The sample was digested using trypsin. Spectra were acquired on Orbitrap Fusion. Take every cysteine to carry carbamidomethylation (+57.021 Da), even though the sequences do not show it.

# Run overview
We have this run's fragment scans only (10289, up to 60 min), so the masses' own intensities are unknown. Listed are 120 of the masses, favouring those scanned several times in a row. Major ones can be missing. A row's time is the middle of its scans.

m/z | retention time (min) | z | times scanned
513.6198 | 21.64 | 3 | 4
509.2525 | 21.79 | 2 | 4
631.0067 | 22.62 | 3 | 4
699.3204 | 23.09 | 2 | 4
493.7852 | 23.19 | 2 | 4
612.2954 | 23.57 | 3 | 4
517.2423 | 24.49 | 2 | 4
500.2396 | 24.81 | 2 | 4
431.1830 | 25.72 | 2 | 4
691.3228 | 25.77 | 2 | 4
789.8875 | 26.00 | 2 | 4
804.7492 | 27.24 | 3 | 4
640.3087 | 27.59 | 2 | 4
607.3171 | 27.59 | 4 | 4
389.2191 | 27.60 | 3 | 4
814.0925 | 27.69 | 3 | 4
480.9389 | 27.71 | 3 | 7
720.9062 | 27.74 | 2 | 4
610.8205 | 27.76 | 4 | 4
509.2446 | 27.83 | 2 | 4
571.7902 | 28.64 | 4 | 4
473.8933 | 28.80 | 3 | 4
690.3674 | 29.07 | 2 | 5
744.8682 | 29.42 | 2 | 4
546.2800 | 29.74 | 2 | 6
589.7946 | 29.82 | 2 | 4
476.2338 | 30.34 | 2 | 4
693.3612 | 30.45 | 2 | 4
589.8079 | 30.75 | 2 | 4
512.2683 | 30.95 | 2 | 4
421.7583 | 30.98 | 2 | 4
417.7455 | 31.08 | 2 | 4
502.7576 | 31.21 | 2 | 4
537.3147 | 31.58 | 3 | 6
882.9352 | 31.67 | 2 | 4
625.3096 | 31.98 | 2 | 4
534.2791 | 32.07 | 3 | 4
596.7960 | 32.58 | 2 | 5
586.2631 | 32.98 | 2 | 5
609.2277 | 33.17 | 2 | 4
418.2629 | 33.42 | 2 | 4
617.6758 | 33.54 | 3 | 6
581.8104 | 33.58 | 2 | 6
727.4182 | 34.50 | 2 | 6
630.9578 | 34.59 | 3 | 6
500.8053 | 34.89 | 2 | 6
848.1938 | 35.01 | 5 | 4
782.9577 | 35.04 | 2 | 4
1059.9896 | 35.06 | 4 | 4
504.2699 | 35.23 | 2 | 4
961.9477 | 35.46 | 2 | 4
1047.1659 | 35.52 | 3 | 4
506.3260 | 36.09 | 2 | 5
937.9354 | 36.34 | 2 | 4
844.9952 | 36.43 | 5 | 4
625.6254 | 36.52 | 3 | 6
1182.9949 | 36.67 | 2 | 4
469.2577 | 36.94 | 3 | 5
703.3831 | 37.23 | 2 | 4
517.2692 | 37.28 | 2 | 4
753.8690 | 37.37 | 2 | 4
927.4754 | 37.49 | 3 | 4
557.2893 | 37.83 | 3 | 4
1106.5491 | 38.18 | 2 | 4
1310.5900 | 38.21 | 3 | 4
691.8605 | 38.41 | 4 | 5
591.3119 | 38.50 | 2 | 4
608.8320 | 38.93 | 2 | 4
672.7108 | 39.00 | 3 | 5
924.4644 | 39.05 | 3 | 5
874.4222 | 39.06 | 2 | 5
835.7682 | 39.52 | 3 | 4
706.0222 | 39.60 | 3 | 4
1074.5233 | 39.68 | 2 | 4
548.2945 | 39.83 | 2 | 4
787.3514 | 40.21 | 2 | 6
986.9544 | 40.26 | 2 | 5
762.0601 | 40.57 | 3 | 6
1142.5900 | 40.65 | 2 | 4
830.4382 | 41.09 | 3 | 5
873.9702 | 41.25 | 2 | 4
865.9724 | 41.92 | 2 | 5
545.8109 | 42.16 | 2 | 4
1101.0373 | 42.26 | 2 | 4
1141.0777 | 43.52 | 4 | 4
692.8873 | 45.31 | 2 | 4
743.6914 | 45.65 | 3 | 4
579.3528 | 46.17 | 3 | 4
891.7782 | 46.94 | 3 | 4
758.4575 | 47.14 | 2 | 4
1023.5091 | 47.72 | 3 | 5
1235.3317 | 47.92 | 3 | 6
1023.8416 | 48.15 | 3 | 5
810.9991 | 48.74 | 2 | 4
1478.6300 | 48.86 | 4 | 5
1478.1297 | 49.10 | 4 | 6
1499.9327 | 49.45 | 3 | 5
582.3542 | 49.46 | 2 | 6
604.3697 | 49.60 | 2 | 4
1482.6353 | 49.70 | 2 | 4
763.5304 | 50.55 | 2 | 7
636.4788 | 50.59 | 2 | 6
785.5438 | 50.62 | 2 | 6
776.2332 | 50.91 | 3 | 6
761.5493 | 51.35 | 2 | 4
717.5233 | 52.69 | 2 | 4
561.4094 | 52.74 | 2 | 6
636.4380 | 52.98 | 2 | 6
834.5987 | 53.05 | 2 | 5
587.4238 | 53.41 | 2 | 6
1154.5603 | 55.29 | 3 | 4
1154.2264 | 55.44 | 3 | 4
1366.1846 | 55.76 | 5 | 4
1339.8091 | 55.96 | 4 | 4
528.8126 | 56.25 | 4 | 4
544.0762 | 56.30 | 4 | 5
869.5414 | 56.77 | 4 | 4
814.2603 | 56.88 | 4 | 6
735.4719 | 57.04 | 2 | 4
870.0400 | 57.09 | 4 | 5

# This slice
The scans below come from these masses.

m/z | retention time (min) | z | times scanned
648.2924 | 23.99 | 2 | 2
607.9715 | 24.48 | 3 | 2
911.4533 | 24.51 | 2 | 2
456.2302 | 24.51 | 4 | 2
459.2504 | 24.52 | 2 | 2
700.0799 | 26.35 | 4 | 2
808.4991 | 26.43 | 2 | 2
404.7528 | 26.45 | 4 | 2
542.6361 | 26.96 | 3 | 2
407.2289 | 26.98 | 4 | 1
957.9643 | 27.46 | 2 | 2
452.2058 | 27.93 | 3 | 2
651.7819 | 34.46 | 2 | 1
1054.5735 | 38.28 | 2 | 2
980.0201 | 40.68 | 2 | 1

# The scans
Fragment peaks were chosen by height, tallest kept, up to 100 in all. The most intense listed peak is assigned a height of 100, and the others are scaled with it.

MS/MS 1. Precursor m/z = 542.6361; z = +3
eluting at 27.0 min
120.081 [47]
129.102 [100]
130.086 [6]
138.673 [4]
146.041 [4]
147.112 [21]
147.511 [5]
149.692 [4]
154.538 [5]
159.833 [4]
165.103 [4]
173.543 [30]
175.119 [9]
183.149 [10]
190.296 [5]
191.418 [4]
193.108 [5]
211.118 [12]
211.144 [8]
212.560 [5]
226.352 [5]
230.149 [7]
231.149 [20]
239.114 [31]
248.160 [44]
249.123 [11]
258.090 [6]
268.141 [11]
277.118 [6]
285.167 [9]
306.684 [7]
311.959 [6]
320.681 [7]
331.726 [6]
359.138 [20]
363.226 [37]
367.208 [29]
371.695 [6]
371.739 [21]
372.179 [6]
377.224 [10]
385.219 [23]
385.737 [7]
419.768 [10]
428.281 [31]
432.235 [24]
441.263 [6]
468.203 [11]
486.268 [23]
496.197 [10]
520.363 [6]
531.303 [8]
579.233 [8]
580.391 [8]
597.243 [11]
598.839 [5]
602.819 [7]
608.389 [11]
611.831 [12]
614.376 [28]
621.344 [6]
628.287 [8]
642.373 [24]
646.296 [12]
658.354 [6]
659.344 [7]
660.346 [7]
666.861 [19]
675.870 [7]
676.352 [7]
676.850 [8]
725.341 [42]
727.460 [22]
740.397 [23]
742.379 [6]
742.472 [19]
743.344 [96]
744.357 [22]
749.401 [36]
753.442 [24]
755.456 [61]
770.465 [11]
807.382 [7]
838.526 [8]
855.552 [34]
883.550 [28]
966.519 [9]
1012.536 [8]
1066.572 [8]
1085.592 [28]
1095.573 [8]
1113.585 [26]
First choice: KFQRPLLPCTHTK (99%)
Peak assignments:
147.112,y(1)
248.160,y(2)
385.219,y(3)
486.268,y(4)
646.296,y(5)
743.344,y(6)
372.179,y(6)^2
1066.572,y(9)
675.870,y(11)^2
749.401,y(12)^2
770.465,b(6)
385.737,b(6)^2
883.550,b(7)
621.344,b(10)^2
740.397,b(12)^2
129.102,y(1)-18
130.086,y(1)-17
230.149,y(2)-18
367.208,y(3)-18
628.287,y(5)-18
725.341,y(6)-18
666.861,y(11)-18^2
320.681,b(5)-17^2
753.442,b(6)-17
377.224,b(6)-17^2
742.472,a(6)
855.552,a(7)
359.138,PCT internal
432.235,FQR internal
496.197,PCTH internal
597.243,PCTHT internal
120.081,imm F

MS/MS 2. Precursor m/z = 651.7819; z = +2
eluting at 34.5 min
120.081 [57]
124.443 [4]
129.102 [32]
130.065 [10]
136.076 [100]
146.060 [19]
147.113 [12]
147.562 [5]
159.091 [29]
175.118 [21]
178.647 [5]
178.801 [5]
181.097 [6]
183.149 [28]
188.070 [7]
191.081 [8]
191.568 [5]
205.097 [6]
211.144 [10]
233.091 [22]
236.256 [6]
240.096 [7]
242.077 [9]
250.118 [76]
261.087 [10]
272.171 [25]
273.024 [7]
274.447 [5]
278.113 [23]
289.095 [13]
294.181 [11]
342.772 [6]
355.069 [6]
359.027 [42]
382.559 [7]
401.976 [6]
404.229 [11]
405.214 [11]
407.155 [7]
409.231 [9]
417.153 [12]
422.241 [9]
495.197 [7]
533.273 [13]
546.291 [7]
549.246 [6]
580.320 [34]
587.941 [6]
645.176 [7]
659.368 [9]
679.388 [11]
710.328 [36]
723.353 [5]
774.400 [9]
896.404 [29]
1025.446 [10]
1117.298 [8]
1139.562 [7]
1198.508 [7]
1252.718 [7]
First choice: NYEWCQQFK (99%)
Peak assignments:
147.113,y(1)
294.181,y(2)
422.241,y(3)
710.328,y(5)
896.404,y(6)
1025.446,y(7)
278.113,b(2)
407.155,b(3)
129.102,y(1)-18
404.229,y(3)-18
405.214,y(3)-17
533.273,y(4)-17
261.087,b(2)-17
250.118,a(2)
289.095,CQ internal
417.153,CQQ internal
120.081,imm F
136.076,imm Y
159.091,imm W

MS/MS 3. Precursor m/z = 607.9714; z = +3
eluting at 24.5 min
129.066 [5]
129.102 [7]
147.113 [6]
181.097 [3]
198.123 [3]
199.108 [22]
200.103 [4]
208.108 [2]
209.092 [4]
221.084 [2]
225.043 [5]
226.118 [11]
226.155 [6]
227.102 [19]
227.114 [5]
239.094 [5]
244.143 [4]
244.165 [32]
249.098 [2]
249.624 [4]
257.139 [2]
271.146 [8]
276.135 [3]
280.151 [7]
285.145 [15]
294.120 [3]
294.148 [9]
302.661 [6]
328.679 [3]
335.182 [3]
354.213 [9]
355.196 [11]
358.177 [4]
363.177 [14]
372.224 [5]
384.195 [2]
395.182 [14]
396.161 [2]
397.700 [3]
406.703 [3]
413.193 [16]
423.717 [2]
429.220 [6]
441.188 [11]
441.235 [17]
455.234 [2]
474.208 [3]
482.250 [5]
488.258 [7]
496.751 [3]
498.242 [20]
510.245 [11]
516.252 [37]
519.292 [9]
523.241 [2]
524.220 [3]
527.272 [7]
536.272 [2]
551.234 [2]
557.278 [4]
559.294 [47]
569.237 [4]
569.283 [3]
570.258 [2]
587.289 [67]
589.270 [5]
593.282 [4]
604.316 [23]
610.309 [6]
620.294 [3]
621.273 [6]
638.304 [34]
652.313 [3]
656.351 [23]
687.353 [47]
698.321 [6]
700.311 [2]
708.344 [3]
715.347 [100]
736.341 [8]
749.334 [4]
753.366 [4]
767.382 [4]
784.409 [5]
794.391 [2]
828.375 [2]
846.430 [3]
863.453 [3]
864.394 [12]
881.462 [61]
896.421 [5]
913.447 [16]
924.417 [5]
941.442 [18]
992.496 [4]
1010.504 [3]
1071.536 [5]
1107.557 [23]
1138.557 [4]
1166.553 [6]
First choice: SRGAGSAQPEPQHFQPK (99%)
Peak assignments:
147.113,y(1)
244.165,y(2)
372.224,y(3)
519.292,y(4)
656.351,y(5)
328.679,y(5)^2
784.409,y(6)
881.462,y(7)
441.235,y(7)^2
1010.504,y(8)
1107.557,y(9)
244.143,b(2)
429.220,b(5)
516.252,b(6)
587.289,b(7)
294.148,b(7)^2
715.347,b(8)
358.177,b(8)^2
406.703,b(9)^2
941.442,b(10)
1166.553,b(12)
652.313,b(13)^2
129.102,y(1)-18
226.155,y(2)-18
354.213,y(3)-18
355.196,y(3)-17
767.382,y(6)-17
384.195,y(6)-17^2
992.496,y(8)-18
496.751,y(8)-18^2
227.114,b(2)-17
498.242,b(6)-18
249.624,b(6)-18^2
569.283,b(7)-18
570.258,b(7)-17
285.145,b(7)-18^2
698.321,b(8)-17
794.391,b(9)-18
397.700,b(9)-18^2
924.417,b(10)-17
488.258,a(6)
559.294,a(7)
687.353,a(8)
913.447,a(10)
1138.557,a(12)
129.066,GA internal
198.123,QP-28 internal
199.108,PE-28 internal
200.103,AQ internal
209.092,PE-18 internal
226.118,QP internal
227.102,PE internal
276.135,FQ internal
363.177,PQH internal
413.193,QHF internal
510.245,PQHF internal
589.270,PEPQH internal
638.304,PQHFQ internal
736.341,PEPQHF internal

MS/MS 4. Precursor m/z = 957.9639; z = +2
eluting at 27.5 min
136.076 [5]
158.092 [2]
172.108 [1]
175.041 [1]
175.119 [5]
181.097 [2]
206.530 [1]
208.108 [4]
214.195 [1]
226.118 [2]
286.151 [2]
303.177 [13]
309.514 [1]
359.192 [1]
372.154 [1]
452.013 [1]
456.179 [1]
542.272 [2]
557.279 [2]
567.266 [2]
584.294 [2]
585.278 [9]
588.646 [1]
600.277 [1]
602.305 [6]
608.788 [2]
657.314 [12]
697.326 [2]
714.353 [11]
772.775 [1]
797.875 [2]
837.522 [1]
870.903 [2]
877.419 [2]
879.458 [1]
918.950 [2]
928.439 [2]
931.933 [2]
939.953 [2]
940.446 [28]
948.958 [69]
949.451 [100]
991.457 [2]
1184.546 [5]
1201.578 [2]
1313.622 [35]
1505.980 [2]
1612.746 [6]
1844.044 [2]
First choice: QPYGRPPQNYPGAGEAGR (90%)
Peak assignments:
175.119,y(1)
303.177,y(3)
714.353,y(8)
877.419,y(9)
991.457,y(10)
608.788,y(12)^2
1313.622,y(13)
657.314,y(13)^2
226.118,b(2)
602.305,b(5)
1201.578,b(10)
1612.746,b(15)
870.903,b(17)^2
158.092,y(1)-17
286.151,y(3)-17
542.272,y(6)-18
600.277,y(7)-17
697.326,y(8)-17
208.108,b(2)-18
372.154,b(3)-17
584.294,b(5)-18
585.278,b(5)-17
1184.546,b(10)-17
797.875,b(15)-18^2
948.958,parent-18^2
949.451,parent-17^2
136.076,imm Y

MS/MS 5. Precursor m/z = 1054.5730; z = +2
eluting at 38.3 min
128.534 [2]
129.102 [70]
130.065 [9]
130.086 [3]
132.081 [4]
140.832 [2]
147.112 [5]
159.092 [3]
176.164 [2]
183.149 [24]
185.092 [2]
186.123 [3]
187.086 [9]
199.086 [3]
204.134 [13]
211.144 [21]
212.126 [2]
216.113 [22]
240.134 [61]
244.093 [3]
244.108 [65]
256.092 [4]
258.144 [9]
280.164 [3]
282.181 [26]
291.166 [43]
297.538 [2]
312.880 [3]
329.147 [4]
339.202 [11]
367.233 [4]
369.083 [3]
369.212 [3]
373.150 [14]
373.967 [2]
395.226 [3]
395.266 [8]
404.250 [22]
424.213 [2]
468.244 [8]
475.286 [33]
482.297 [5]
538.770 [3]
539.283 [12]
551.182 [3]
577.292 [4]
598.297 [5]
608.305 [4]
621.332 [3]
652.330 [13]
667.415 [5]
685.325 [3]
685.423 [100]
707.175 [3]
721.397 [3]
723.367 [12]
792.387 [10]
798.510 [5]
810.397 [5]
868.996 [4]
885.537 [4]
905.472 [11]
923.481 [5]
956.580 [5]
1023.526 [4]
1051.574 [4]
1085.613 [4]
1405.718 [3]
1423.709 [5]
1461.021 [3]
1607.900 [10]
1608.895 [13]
First choice: GWEKPSPIQEASIPIALSGK (99%)
Peak assignments:
147.112,y(1)
204.134,y(2)
291.166,y(3)
404.250,y(4)
475.286,y(5)
685.423,y(7)
798.510,y(8)
885.537,y(9)
956.580,y(10)
1085.613,y(11)
1607.900,y(16)
244.108,b(2)
373.150,b(3)
598.297,b(5)
685.325,b(6)
1023.526,b(9)
1423.709,b(13)
129.102,y(1)-18
130.086,y(1)-17
186.123,y(2)-18
667.415,y(7)-18
1405.718,b(13)-18
216.113,a(2)
183.149,PI-28 internal
185.092,PS internal
211.144,PI internal
240.134,EK-18 internal
258.144,EK internal
282.181,PIA internal
329.147,QEA internal
339.202,PIQ internal
369.212,ASIP internal
395.226,PSPI internal
395.266,IPIA internal
468.244,PIQE internal
482.297,PIALS internal
539.283,PIQEA internal
652.330,PSPIQE internal
159.092,imm W
1608.895,y(16) M+1

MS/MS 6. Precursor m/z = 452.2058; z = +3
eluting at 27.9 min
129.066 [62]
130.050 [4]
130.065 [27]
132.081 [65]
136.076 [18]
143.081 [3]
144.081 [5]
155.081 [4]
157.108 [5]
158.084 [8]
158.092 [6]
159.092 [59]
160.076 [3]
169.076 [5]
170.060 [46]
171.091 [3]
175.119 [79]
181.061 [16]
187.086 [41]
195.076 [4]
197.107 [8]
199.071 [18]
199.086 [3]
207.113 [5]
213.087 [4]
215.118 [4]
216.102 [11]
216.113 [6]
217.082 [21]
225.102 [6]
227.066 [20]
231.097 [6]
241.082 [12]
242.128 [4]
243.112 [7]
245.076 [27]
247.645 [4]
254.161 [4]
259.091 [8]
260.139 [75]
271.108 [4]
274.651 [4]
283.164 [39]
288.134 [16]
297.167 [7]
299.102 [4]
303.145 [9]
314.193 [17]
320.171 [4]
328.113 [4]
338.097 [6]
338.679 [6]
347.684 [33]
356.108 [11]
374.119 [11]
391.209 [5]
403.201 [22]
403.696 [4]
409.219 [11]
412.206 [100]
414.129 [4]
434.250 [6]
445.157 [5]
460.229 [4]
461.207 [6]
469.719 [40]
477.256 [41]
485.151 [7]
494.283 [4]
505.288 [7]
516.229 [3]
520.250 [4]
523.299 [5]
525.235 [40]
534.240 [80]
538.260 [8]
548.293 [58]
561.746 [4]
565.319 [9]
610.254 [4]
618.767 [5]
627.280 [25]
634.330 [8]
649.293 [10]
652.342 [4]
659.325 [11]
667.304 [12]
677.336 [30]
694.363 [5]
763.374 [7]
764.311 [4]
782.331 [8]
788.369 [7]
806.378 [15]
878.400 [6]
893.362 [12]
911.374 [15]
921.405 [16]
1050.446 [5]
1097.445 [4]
First choice: TWEDEEAYRR (99%)
Peak assignments:
175.119,y(1)
494.283,y(3)
247.645,y(3)^2
565.319,y(4)
283.164,y(4)^2
694.363,y(5)
347.684,y(5)^2
412.206,y(6)^2
469.719,y(7)^2
534.240,y(8)^2
627.280,y(9)^2
288.134,b(2)
157.108,y(1)-18
158.092,y(1)-17
314.193,y(2)-17
477.256,y(3)-17
548.293,y(4)-17
274.651,y(4)-17^2
677.336,y(5)-17
338.679,y(5)-18^2
806.378,y(6)-17
403.201,y(6)-18^2
403.696,y(6)-17^2
921.405,y(7)-17
461.207,y(7)-17^2
1050.446,y(8)-17
525.235,y(8)-18^2
618.767,y(9)-17^2
260.139,a(2)
217.082,ED-28 internal
227.066,ED-18 internal
231.097,EE-28 internal
241.082,EE-18 internal
245.076,ED internal
259.091,EE internal
320.171,YR internal
356.108,EDE-18 internal
374.119,EDE internal
391.209,AYR internal
445.157,DEEA internal
520.250,EAYR internal
136.076,imm Y
159.092,imm W

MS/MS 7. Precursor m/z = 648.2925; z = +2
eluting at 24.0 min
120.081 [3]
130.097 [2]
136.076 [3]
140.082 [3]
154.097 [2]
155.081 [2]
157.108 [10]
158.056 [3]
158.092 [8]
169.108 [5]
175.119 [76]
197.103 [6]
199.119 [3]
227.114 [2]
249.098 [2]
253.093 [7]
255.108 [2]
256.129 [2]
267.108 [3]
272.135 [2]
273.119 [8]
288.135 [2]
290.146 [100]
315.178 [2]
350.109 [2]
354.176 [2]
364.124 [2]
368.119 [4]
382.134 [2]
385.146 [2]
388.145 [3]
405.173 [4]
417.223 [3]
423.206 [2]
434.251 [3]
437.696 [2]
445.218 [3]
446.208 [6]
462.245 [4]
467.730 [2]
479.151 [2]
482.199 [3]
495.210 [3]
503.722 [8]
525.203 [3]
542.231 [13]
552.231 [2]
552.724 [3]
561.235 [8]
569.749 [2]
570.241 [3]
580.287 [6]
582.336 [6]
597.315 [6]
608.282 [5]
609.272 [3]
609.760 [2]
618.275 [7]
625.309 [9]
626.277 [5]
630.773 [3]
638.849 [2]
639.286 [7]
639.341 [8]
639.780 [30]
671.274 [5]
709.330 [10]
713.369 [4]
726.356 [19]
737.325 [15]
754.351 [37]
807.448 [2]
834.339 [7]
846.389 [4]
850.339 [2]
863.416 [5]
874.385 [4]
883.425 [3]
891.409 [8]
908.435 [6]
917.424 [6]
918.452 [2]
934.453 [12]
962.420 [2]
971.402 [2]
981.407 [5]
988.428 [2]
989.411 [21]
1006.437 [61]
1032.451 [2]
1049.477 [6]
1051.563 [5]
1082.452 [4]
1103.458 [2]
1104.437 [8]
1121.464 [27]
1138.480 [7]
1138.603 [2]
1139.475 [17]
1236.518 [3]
First choice: RGTFYEHDDR (99%)
Peak assignments:
175.119,y(1)
290.146,y(2)
405.173,y(3)
542.231,y(4)
671.274,y(5)
834.339,y(6)
981.407,y(7)
1082.452,y(8)
1139.475,y(9)
570.241,y(9)^2
315.178,b(3)
462.245,b(4)
625.309,b(5)
754.351,b(6)
891.409,b(7)
446.208,b(7)^2
1006.437,b(8)
503.722,b(8)^2
1121.464,b(9)
561.235,b(9)^2
157.108,y(1)-18
158.092,y(1)-17
272.135,y(2)-18
273.119,y(2)-17
388.145,y(3)-17
525.203,y(4)-17
482.199,y(7)-18^2
197.103,b(2)-17
445.218,b(4)-17
608.282,b(5)-17
737.325,b(6)-17
874.385,b(7)-17
437.696,b(7)-17^2
988.428,b(8)-18
989.411,b(8)-17
495.210,b(8)-17^2
1103.458,b(9)-18
1104.437,b(9)-17
552.231,b(9)-18^2
552.724,b(9)-17^2
434.251,a(4)
597.315,a(5)
726.356,a(6)
863.416,a(7)
639.286,parent-18^2
639.780,parent-17^2
249.098,EH-18 internal
253.093,HD internal
267.108,EH internal
364.124,EHD-18 internal
368.119,HDD internal
382.134,EHD internal
120.081,imm F
136.076,imm Y
Further peaks fit a co-eluting peptide: RSPLQPQQQGR [z=2] - b(5) 582.336, y(6) 713.369, b(7) 807.448, y(9) 1051.563, y(10) 1138.603

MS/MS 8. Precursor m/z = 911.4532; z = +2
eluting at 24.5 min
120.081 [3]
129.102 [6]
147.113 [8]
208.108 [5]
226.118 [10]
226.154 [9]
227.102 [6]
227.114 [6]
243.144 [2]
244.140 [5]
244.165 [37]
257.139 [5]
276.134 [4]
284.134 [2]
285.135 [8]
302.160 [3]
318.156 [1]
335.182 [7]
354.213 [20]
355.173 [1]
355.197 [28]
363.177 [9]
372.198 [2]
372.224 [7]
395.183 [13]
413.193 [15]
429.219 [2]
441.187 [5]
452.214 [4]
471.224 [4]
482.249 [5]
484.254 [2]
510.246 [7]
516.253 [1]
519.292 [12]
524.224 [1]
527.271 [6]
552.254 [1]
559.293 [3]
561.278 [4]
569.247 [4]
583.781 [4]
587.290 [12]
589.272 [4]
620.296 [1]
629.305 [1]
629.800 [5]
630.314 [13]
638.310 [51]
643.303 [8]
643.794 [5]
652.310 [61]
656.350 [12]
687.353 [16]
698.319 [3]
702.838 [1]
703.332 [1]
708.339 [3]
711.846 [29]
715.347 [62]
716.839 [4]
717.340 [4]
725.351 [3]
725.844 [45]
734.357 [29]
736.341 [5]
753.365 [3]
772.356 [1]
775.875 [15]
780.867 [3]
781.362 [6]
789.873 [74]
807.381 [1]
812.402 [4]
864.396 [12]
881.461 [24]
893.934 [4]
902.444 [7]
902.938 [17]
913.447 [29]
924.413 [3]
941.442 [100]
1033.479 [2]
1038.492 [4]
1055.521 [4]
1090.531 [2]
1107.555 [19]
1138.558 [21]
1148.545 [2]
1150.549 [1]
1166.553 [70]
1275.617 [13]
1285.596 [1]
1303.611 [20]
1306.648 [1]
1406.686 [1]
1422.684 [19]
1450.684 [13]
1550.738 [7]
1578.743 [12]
Same neutral mass as scan 3, at another charge and at about the same time. The peaks in common include that scan's b(13)^2, y(1), y(2), y(3), y(4), y(5), y(7) and y(9).
First choice: SRGAGSAQPEPQHFQPK (99%)
Peak assignments:
147.113,y(1)
244.165,y(2)
372.224,y(3)
519.292,y(4)
656.350,y(5)
881.461,y(7)
1107.555,y(9)
1306.648,y(11)
244.140,b(2)
372.198,b(4)
429.219,b(5)
516.253,b(6)
587.290,b(7)
715.347,b(8)
812.402,b(9)
941.442,b(10)
471.224,b(10)^2
1038.492,b(11)
1166.553,b(12)
583.781,b(12)^2
1303.611,b(13)
652.310,b(13)^2
1450.684,b(14)
725.844,b(14)^2
1578.743,b(15)
789.873,b(15)^2
129.102,y(1)-18
226.154,y(2)-18
354.213,y(3)-18
355.197,y(3)-17
1090.531,y(9)-17
227.114,b(2)-17
284.134,b(3)-17
355.173,b(4)-17
698.319,b(8)-17
924.413,b(10)-17
1148.545,b(12)-18
1285.596,b(13)-18
643.303,b(13)-18^2
643.794,b(13)-17^2
716.839,b(14)-18^2
780.867,b(15)-18^2
781.362,b(15)-17^2
559.293,a(7)
687.353,a(8)
913.447,a(10)
1138.558,a(12)
1275.617,a(13)
1422.684,a(14)
1550.738,a(15)
902.444,parent-18^2
902.938,parent-17^2
226.118,QP internal
227.102,PE internal
257.139,HF-28 internal
276.134,FQ internal
285.135,HF internal
363.177,PQH internal
413.193,QHF internal
452.214,QPEP internal
510.246,PQHF internal
589.272,PEPQH internal
736.341,PEPQHF internal
120.081,imm F
717.340,b(14)-18^2 M+1

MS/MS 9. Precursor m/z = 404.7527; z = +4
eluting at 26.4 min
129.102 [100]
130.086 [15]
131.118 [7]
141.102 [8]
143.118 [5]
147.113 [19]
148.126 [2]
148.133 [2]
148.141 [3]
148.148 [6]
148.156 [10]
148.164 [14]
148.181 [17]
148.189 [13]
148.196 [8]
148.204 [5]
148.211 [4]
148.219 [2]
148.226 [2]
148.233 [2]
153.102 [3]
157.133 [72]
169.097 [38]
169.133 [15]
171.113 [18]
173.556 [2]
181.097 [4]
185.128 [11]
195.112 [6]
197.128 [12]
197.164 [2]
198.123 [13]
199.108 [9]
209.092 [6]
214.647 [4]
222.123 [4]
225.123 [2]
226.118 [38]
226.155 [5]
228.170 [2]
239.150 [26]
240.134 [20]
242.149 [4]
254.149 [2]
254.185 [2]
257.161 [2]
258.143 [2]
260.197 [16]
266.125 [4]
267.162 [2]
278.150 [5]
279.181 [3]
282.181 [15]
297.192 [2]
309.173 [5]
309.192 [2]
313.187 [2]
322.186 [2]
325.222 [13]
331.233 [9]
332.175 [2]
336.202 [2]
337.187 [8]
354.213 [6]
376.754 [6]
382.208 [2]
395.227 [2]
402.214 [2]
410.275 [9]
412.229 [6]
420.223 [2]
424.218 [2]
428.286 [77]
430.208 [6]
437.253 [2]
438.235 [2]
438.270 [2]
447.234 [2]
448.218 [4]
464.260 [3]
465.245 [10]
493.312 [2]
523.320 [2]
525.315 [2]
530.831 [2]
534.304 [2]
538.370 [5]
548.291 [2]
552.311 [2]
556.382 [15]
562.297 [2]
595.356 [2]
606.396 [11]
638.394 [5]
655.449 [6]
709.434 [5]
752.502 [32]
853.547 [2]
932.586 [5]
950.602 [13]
First choice: ALQKPQPTPVKPAIK (99%)
Peak assignments:
147.113,y(1)
260.197,y(2)
331.233,y(3)
428.286,y(4)
214.647,y(4)^2
556.382,y(5)
655.449,y(6)
752.502,y(7)
376.754,y(7)^2
853.547,y(8)
950.602,y(9)
185.128,b(2)
313.187,b(3)
129.102,y(1)-18
130.086,y(1)-17
410.275,y(4)-18
932.586,y(9)-18
530.831,y(10)-18^2
157.133,a(2)
282.181,PAI internal
297.192,KPA internal
325.222,PVK internal
354.213,QKP internal
395.227,PTPV internal
424.218,PQPT internal
493.312,PVKPA internal
523.320,PTPVK internal
606.396,PVKPAI internal

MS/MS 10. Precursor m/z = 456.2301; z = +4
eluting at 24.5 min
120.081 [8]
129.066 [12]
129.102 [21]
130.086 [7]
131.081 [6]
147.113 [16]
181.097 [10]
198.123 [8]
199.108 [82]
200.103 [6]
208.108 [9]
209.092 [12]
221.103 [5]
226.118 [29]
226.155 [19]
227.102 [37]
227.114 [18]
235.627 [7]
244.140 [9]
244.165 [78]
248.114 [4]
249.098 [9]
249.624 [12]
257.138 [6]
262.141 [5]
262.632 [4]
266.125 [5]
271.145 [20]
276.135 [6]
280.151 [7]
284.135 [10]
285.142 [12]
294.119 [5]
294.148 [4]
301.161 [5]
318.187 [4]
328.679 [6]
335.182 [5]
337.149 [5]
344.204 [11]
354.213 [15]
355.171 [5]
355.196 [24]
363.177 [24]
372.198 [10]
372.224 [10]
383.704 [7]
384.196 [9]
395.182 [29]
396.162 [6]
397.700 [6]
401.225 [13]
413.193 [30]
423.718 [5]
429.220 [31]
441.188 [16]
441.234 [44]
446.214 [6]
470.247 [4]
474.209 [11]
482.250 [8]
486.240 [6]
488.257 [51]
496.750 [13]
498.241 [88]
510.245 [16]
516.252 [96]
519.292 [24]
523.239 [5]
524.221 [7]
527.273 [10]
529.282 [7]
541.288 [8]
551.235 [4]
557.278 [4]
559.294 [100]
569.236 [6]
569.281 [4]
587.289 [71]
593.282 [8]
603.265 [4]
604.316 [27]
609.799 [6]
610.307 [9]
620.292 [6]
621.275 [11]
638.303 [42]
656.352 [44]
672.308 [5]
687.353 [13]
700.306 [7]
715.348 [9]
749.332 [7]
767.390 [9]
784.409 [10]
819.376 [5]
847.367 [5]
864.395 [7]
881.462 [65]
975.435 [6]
Same neutral mass as scan 8, at another charge and at about the same time. Shared peaks include that scan's b(7), b(8), y(1), y(2), y(3), y(4), y(5) and y(7).
First choice: SRGAGSAQPEPQHFQPK (99%)
Peak assignments:
147.113,y(1)
244.165,y(2)
372.224,y(3)
519.292,y(4)
656.352,y(5)
328.679,y(5)^2
784.409,y(6)
262.141,y(6)^3
881.462,y(7)
441.234,y(7)^2
244.140,b(2)
301.161,b(3)
372.198,b(4)
429.220,b(5)
516.252,b(6)
587.289,b(7)
294.148,b(7)^2
715.348,b(8)
129.102,y(1)-18
130.086,y(1)-17
226.155,y(2)-18
354.213,y(3)-18
355.196,y(3)-17
767.390,y(6)-17
384.196,y(6)-17^2
496.750,y(8)-18^2
609.799,y(10)-17^2
227.114,b(2)-17
284.135,b(3)-17
355.171,b(4)-17
498.241,b(6)-18
249.624,b(6)-18^2
569.281,b(7)-18
285.142,b(7)-18^2
397.700,b(9)-18^2
344.204,a(4)
401.225,a(5)
488.257,a(6)
559.294,a(7)
687.353,a(8)
129.066,GA internal
198.123,QP-28 internal
199.108,PE-28 internal
200.103,AQ internal
209.092,PE-18 internal
226.118,QP internal
227.102,PE internal
266.125,QH internal
276.135,FQ internal
363.177,PQH internal
413.193,QHF internal
510.245,PQHF internal
638.303,PQHFQ internal
120.081,imm F

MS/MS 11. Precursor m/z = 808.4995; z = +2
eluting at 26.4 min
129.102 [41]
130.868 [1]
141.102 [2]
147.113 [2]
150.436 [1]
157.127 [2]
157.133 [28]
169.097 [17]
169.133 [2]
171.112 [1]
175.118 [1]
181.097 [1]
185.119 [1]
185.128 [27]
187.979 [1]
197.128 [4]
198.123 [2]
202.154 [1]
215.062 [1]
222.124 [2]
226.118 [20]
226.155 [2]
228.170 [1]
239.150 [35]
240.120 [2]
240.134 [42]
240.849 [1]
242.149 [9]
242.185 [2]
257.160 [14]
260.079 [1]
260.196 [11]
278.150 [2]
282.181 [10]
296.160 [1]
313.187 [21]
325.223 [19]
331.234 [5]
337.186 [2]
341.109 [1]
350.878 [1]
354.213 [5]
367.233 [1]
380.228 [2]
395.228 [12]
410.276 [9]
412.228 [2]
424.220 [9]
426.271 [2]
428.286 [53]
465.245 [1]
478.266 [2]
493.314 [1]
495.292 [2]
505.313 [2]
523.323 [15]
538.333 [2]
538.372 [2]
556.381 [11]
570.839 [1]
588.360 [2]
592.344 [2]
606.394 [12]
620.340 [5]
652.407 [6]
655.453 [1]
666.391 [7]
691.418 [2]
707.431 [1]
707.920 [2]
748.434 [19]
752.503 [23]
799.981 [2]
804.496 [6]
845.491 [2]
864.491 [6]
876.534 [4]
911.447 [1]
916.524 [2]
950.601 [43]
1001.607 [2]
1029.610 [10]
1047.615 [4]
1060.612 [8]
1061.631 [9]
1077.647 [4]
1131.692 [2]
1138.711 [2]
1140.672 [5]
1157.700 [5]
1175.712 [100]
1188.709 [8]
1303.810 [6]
The same neutral mass as scan 9, at another charge and at about the same time. Recurring here: that scan's y(1), y(2), y(3), y(4), y(5), y(6), y(7) and y(9).
First choice: ALQKPQPTPVKPAIK (99%)
Peak assignments:
147.113,y(1)
260.196,y(2)
331.234,y(3)
428.286,y(4)
556.381,y(5)
655.453,y(6)
752.503,y(7)
950.601,y(9)
1175.712,y(11)
588.360,y(11)^2
1303.810,y(12)
652.407,y(12)^2
185.128,b(2)
313.187,b(3)
538.333,b(5)
666.391,b(6)
864.491,b(8)
1060.612,b(10)
1188.709,b(11)
129.102,y(1)-18
242.185,y(2)-18
410.276,y(4)-18
1061.631,y(10)-17
1157.700,y(11)-18
707.431,y(13)-18^2
707.920,y(13)-17^2
296.160,b(3)-17
157.133,a(2)
799.981,parent-17^2
141.102,PA-28 internal
169.097,PA internal
169.133,PV-28 internal
197.128,PV internal
198.123,PQ-28 internal
226.118,PQ internal
226.155,KP internal
228.170,VK internal
242.149,LQ internal
257.160,QK internal
282.181,PAI internal
325.223,PVK internal
354.213,QKP internal
395.228,PTPV internal
424.220,PQPT internal
426.271,TPVK internal
493.314,PVKPA internal
523.323,PTPVK internal
606.394,PVKPAI internal
620.340,PQPTPV internal

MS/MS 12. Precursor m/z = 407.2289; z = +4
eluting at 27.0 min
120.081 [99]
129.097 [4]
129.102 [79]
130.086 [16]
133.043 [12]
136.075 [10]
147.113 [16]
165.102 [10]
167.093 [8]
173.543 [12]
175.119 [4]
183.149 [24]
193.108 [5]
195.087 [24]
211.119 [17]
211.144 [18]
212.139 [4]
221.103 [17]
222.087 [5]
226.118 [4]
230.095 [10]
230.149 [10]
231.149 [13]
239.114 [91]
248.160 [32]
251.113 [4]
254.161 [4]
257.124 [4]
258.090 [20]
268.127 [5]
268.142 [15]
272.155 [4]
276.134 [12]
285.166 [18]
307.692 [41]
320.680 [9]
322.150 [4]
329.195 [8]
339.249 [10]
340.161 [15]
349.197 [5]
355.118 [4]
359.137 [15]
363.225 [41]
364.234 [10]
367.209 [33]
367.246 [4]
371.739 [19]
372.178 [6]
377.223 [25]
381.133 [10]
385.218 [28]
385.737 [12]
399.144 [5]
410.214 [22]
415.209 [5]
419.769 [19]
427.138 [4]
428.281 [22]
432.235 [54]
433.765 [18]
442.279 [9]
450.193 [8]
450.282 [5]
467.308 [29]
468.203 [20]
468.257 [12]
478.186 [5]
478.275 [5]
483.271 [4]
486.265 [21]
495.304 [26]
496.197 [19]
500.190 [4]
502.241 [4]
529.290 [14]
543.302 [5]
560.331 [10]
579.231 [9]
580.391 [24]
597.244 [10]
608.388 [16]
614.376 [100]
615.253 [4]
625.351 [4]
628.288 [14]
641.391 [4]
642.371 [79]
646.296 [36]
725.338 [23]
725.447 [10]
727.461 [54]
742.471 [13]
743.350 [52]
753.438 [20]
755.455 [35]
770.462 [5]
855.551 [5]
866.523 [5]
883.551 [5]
The same neutral mass as scan 1, in a different charge state and at about the same time. Recurring here: scan 1's b(7), y(1), y(2), y(3), y(4), y(5), y(6) and y(6)^2.
First choice: KFQRPLLPCTHTK (99%)
Peak assignments:
147.113,y(1)
248.160,y(2)
385.218,y(3)
486.265,y(4)
646.296,y(5)
743.350,y(6)
372.178,y(6)^2
560.331,b(4)
329.195,b(5)^2
770.462,b(6)
385.737,b(6)^2
883.551,b(7)
442.279,b(7)^2
129.102,y(1)-18
130.086,y(1)-17
230.149,y(2)-18
367.209,y(3)-18
468.257,y(4)-18
628.288,y(5)-18
725.338,y(6)-18
543.302,b(4)-17
272.155,b(4)-17^2
320.680,b(5)-17^2
753.438,b(6)-17
377.223,b(6)-17^2
866.523,b(7)-17
433.765,b(7)-17^2
742.471,a(6)
855.551,a(7)
322.150,THT-18 internal
340.161,THT internal
359.137,PCT internal
367.246,RPL internal
381.133,CTH-18 internal
399.144,CTH internal
432.235,FQR internal
495.304,QRPL internal
496.197,PCTH internal
500.190,CTHT internal
529.290,FQRP internal
597.244,PCTHT internal
120.081,imm F
133.043,imm C(cam)

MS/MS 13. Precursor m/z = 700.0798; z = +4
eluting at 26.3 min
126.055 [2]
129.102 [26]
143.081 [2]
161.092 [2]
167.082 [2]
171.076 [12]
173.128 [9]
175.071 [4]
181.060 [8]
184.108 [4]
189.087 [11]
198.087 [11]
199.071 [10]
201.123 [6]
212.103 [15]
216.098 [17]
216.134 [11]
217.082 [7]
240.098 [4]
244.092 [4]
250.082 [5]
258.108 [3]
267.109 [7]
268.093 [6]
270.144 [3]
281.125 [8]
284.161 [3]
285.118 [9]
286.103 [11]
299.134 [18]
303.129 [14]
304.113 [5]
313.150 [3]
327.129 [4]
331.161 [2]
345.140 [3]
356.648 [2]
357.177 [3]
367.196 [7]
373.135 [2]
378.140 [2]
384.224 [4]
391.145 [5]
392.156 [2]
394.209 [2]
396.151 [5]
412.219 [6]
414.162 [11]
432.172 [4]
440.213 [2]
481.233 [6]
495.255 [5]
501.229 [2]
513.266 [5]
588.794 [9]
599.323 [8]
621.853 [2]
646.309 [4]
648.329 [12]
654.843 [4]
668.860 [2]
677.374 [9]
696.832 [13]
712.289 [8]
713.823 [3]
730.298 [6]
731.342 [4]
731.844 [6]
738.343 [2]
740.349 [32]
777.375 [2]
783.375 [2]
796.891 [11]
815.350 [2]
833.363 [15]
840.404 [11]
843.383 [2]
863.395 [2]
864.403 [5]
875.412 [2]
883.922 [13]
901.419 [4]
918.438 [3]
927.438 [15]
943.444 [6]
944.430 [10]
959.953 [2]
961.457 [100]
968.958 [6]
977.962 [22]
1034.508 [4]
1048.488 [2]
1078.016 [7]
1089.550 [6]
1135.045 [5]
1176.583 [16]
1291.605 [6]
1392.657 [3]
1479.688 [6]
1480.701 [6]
First choice: ESSQPNSLTSSSISTDSKPSESREEK (99%)
Peak assignments:
648.329,y(5)
777.375,y(6)
864.403,y(7)
961.457,y(8)
481.233,y(8)^2
1089.550,y(9)
1176.583,y(10)
588.794,y(10)^2
1291.605,y(11)
646.309,y(11)^2
1392.657,y(12)
696.832,y(12)^2
1479.688,y(13)
740.349,y(13)^2
796.891,y(14)^2
840.404,y(15)^2
883.922,y(16)^2
927.438,y(17)^2
977.962,y(18)^2
1034.508,y(19)^2
1078.016,y(20)^2
1135.045,y(21)^2
217.082,b(2)
304.113,b(3)
432.172,b(4)
730.298,b(7)
843.383,b(8)
944.430,b(9)
129.102,y(1)-18
943.444,y(8)-18
731.342,y(13)-18^2
875.412,y(16)-17^2
918.438,y(17)-18^2
968.958,y(18)-18^2
199.071,b(2)-18
286.103,b(3)-18
414.162,b(4)-18
712.289,b(7)-18
189.087,a(2)
173.128,SL-28 internal
175.071,SS internal
184.108,PN-28 internal
198.087,SQ-18 internal
201.123,SL internal
212.103,PN internal
216.098,SQ internal
216.134,SK internal
281.125,PNS-18 internal
285.118,SSQ-18 internal
299.134,PNS internal
303.129,SSQ internal
313.150,SQP internal
331.161,DSK internal
391.145,STDS internal
412.219,PNSL internal
513.266,PNSLT internal
731.844,y(13)-18^2 M+1
1480.701,y(13) M+1

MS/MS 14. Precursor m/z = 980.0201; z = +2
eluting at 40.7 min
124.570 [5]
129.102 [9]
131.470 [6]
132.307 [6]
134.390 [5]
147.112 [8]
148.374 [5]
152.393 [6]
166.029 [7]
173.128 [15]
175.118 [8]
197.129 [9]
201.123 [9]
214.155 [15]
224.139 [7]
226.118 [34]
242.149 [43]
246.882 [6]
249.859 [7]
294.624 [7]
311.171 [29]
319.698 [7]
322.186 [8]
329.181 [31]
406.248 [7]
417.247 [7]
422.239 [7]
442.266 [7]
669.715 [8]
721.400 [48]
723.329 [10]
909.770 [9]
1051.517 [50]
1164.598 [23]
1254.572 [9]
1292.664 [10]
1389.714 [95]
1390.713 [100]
First choice: QLSLQPQLGSADLNATFR (99%)
Peak assignments:
175.118,y(1)
322.186,y(2)
721.400,y(6)
1051.517,y(10)
1164.598,y(11)
1292.664,y(12)
1389.714,y(13)
242.149,b(2)
329.181,b(3)
442.266,b(4)
224.139,b(2)-18
311.171,b(3)-18
214.155,a(2)
173.128,LS-28 internal
201.123,LS internal
226.118,QP internal
1390.713,y(13) M+1

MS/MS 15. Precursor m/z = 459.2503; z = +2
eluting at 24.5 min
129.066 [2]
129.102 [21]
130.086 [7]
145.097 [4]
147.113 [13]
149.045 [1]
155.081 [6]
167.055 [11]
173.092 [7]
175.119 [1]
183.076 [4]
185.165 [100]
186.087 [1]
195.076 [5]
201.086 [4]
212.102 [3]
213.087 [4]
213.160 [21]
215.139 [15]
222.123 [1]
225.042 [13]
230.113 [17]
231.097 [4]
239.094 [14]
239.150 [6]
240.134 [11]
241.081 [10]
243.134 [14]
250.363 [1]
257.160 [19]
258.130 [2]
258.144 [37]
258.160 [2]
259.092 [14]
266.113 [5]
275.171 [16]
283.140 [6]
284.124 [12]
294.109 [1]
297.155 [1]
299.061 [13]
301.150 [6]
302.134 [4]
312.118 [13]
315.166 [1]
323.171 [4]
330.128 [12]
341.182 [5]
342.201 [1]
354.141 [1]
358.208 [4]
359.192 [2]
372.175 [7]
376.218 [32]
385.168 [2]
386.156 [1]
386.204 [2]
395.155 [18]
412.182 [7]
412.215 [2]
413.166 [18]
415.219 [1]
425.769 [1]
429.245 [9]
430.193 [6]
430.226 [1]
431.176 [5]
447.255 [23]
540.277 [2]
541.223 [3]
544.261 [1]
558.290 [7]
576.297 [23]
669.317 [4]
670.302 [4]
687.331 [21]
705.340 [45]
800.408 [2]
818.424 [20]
First choice: VLEEATQK (99%)
Peak assignments:
147.113,y(1)
275.171,y(2)
376.218,y(3)
447.255,y(4)
576.297,y(5)
705.340,y(6)
818.424,y(7)
213.160,b(2)
342.201,b(3)
129.102,y(1)-18
130.086,y(1)-17
257.160,y(2)-18
258.144,y(2)-17
358.208,y(3)-18
359.192,y(3)-17
429.245,y(4)-18
430.226,y(4)-17
558.290,y(5)-18
687.331,y(6)-18
800.408,y(7)-18
185.165,a(2)
145.097,AT-28 internal
155.081,AT-18 internal
173.092,AT internal
183.076,EA-18 internal
201.086,EA internal
212.102,TQ-18 internal
215.139,LE-28 internal
230.113,TQ internal
231.097,EE-28 internal
241.081,EE-18 internal
243.134,LE internal
259.092,EE internal
283.140,ATQ-18 internal
284.124,EAT-18 internal
301.150,ATQ internal
302.134,EAT internal
312.118,EEA-18 internal
330.128,EEA internal
372.175,LEE internal
430.193,EATQ internal
431.176,EEAT internal

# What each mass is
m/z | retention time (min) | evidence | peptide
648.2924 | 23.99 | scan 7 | RGTFYEHDDR
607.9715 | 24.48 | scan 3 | SRGAGSAQPEPQHFQPK
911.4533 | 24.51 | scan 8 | SRGAGSAQPEPQHFQPK
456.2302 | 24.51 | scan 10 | SRGAGSAQPEPQHFQPK
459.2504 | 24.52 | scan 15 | VLEEATQK
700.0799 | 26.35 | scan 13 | ESSQPNSLTSSSISTDSKPSESREEK
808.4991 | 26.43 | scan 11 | ALQKPQPTPVKPAIK
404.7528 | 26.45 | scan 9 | ALQKPQPTPVKPAIK
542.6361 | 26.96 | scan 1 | KFQRPLLPCTHTK
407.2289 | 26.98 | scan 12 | KFQRPLLPCTHTK
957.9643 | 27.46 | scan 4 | QPYGRPPQNYPGAGEAGR
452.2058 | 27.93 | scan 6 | TWEDEEAYRR
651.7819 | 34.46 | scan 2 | NYEWCQQFK
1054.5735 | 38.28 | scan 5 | GWEKPSPIQEASIPIALSGK
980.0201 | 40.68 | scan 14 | QLSLQPQLGSADLNATFR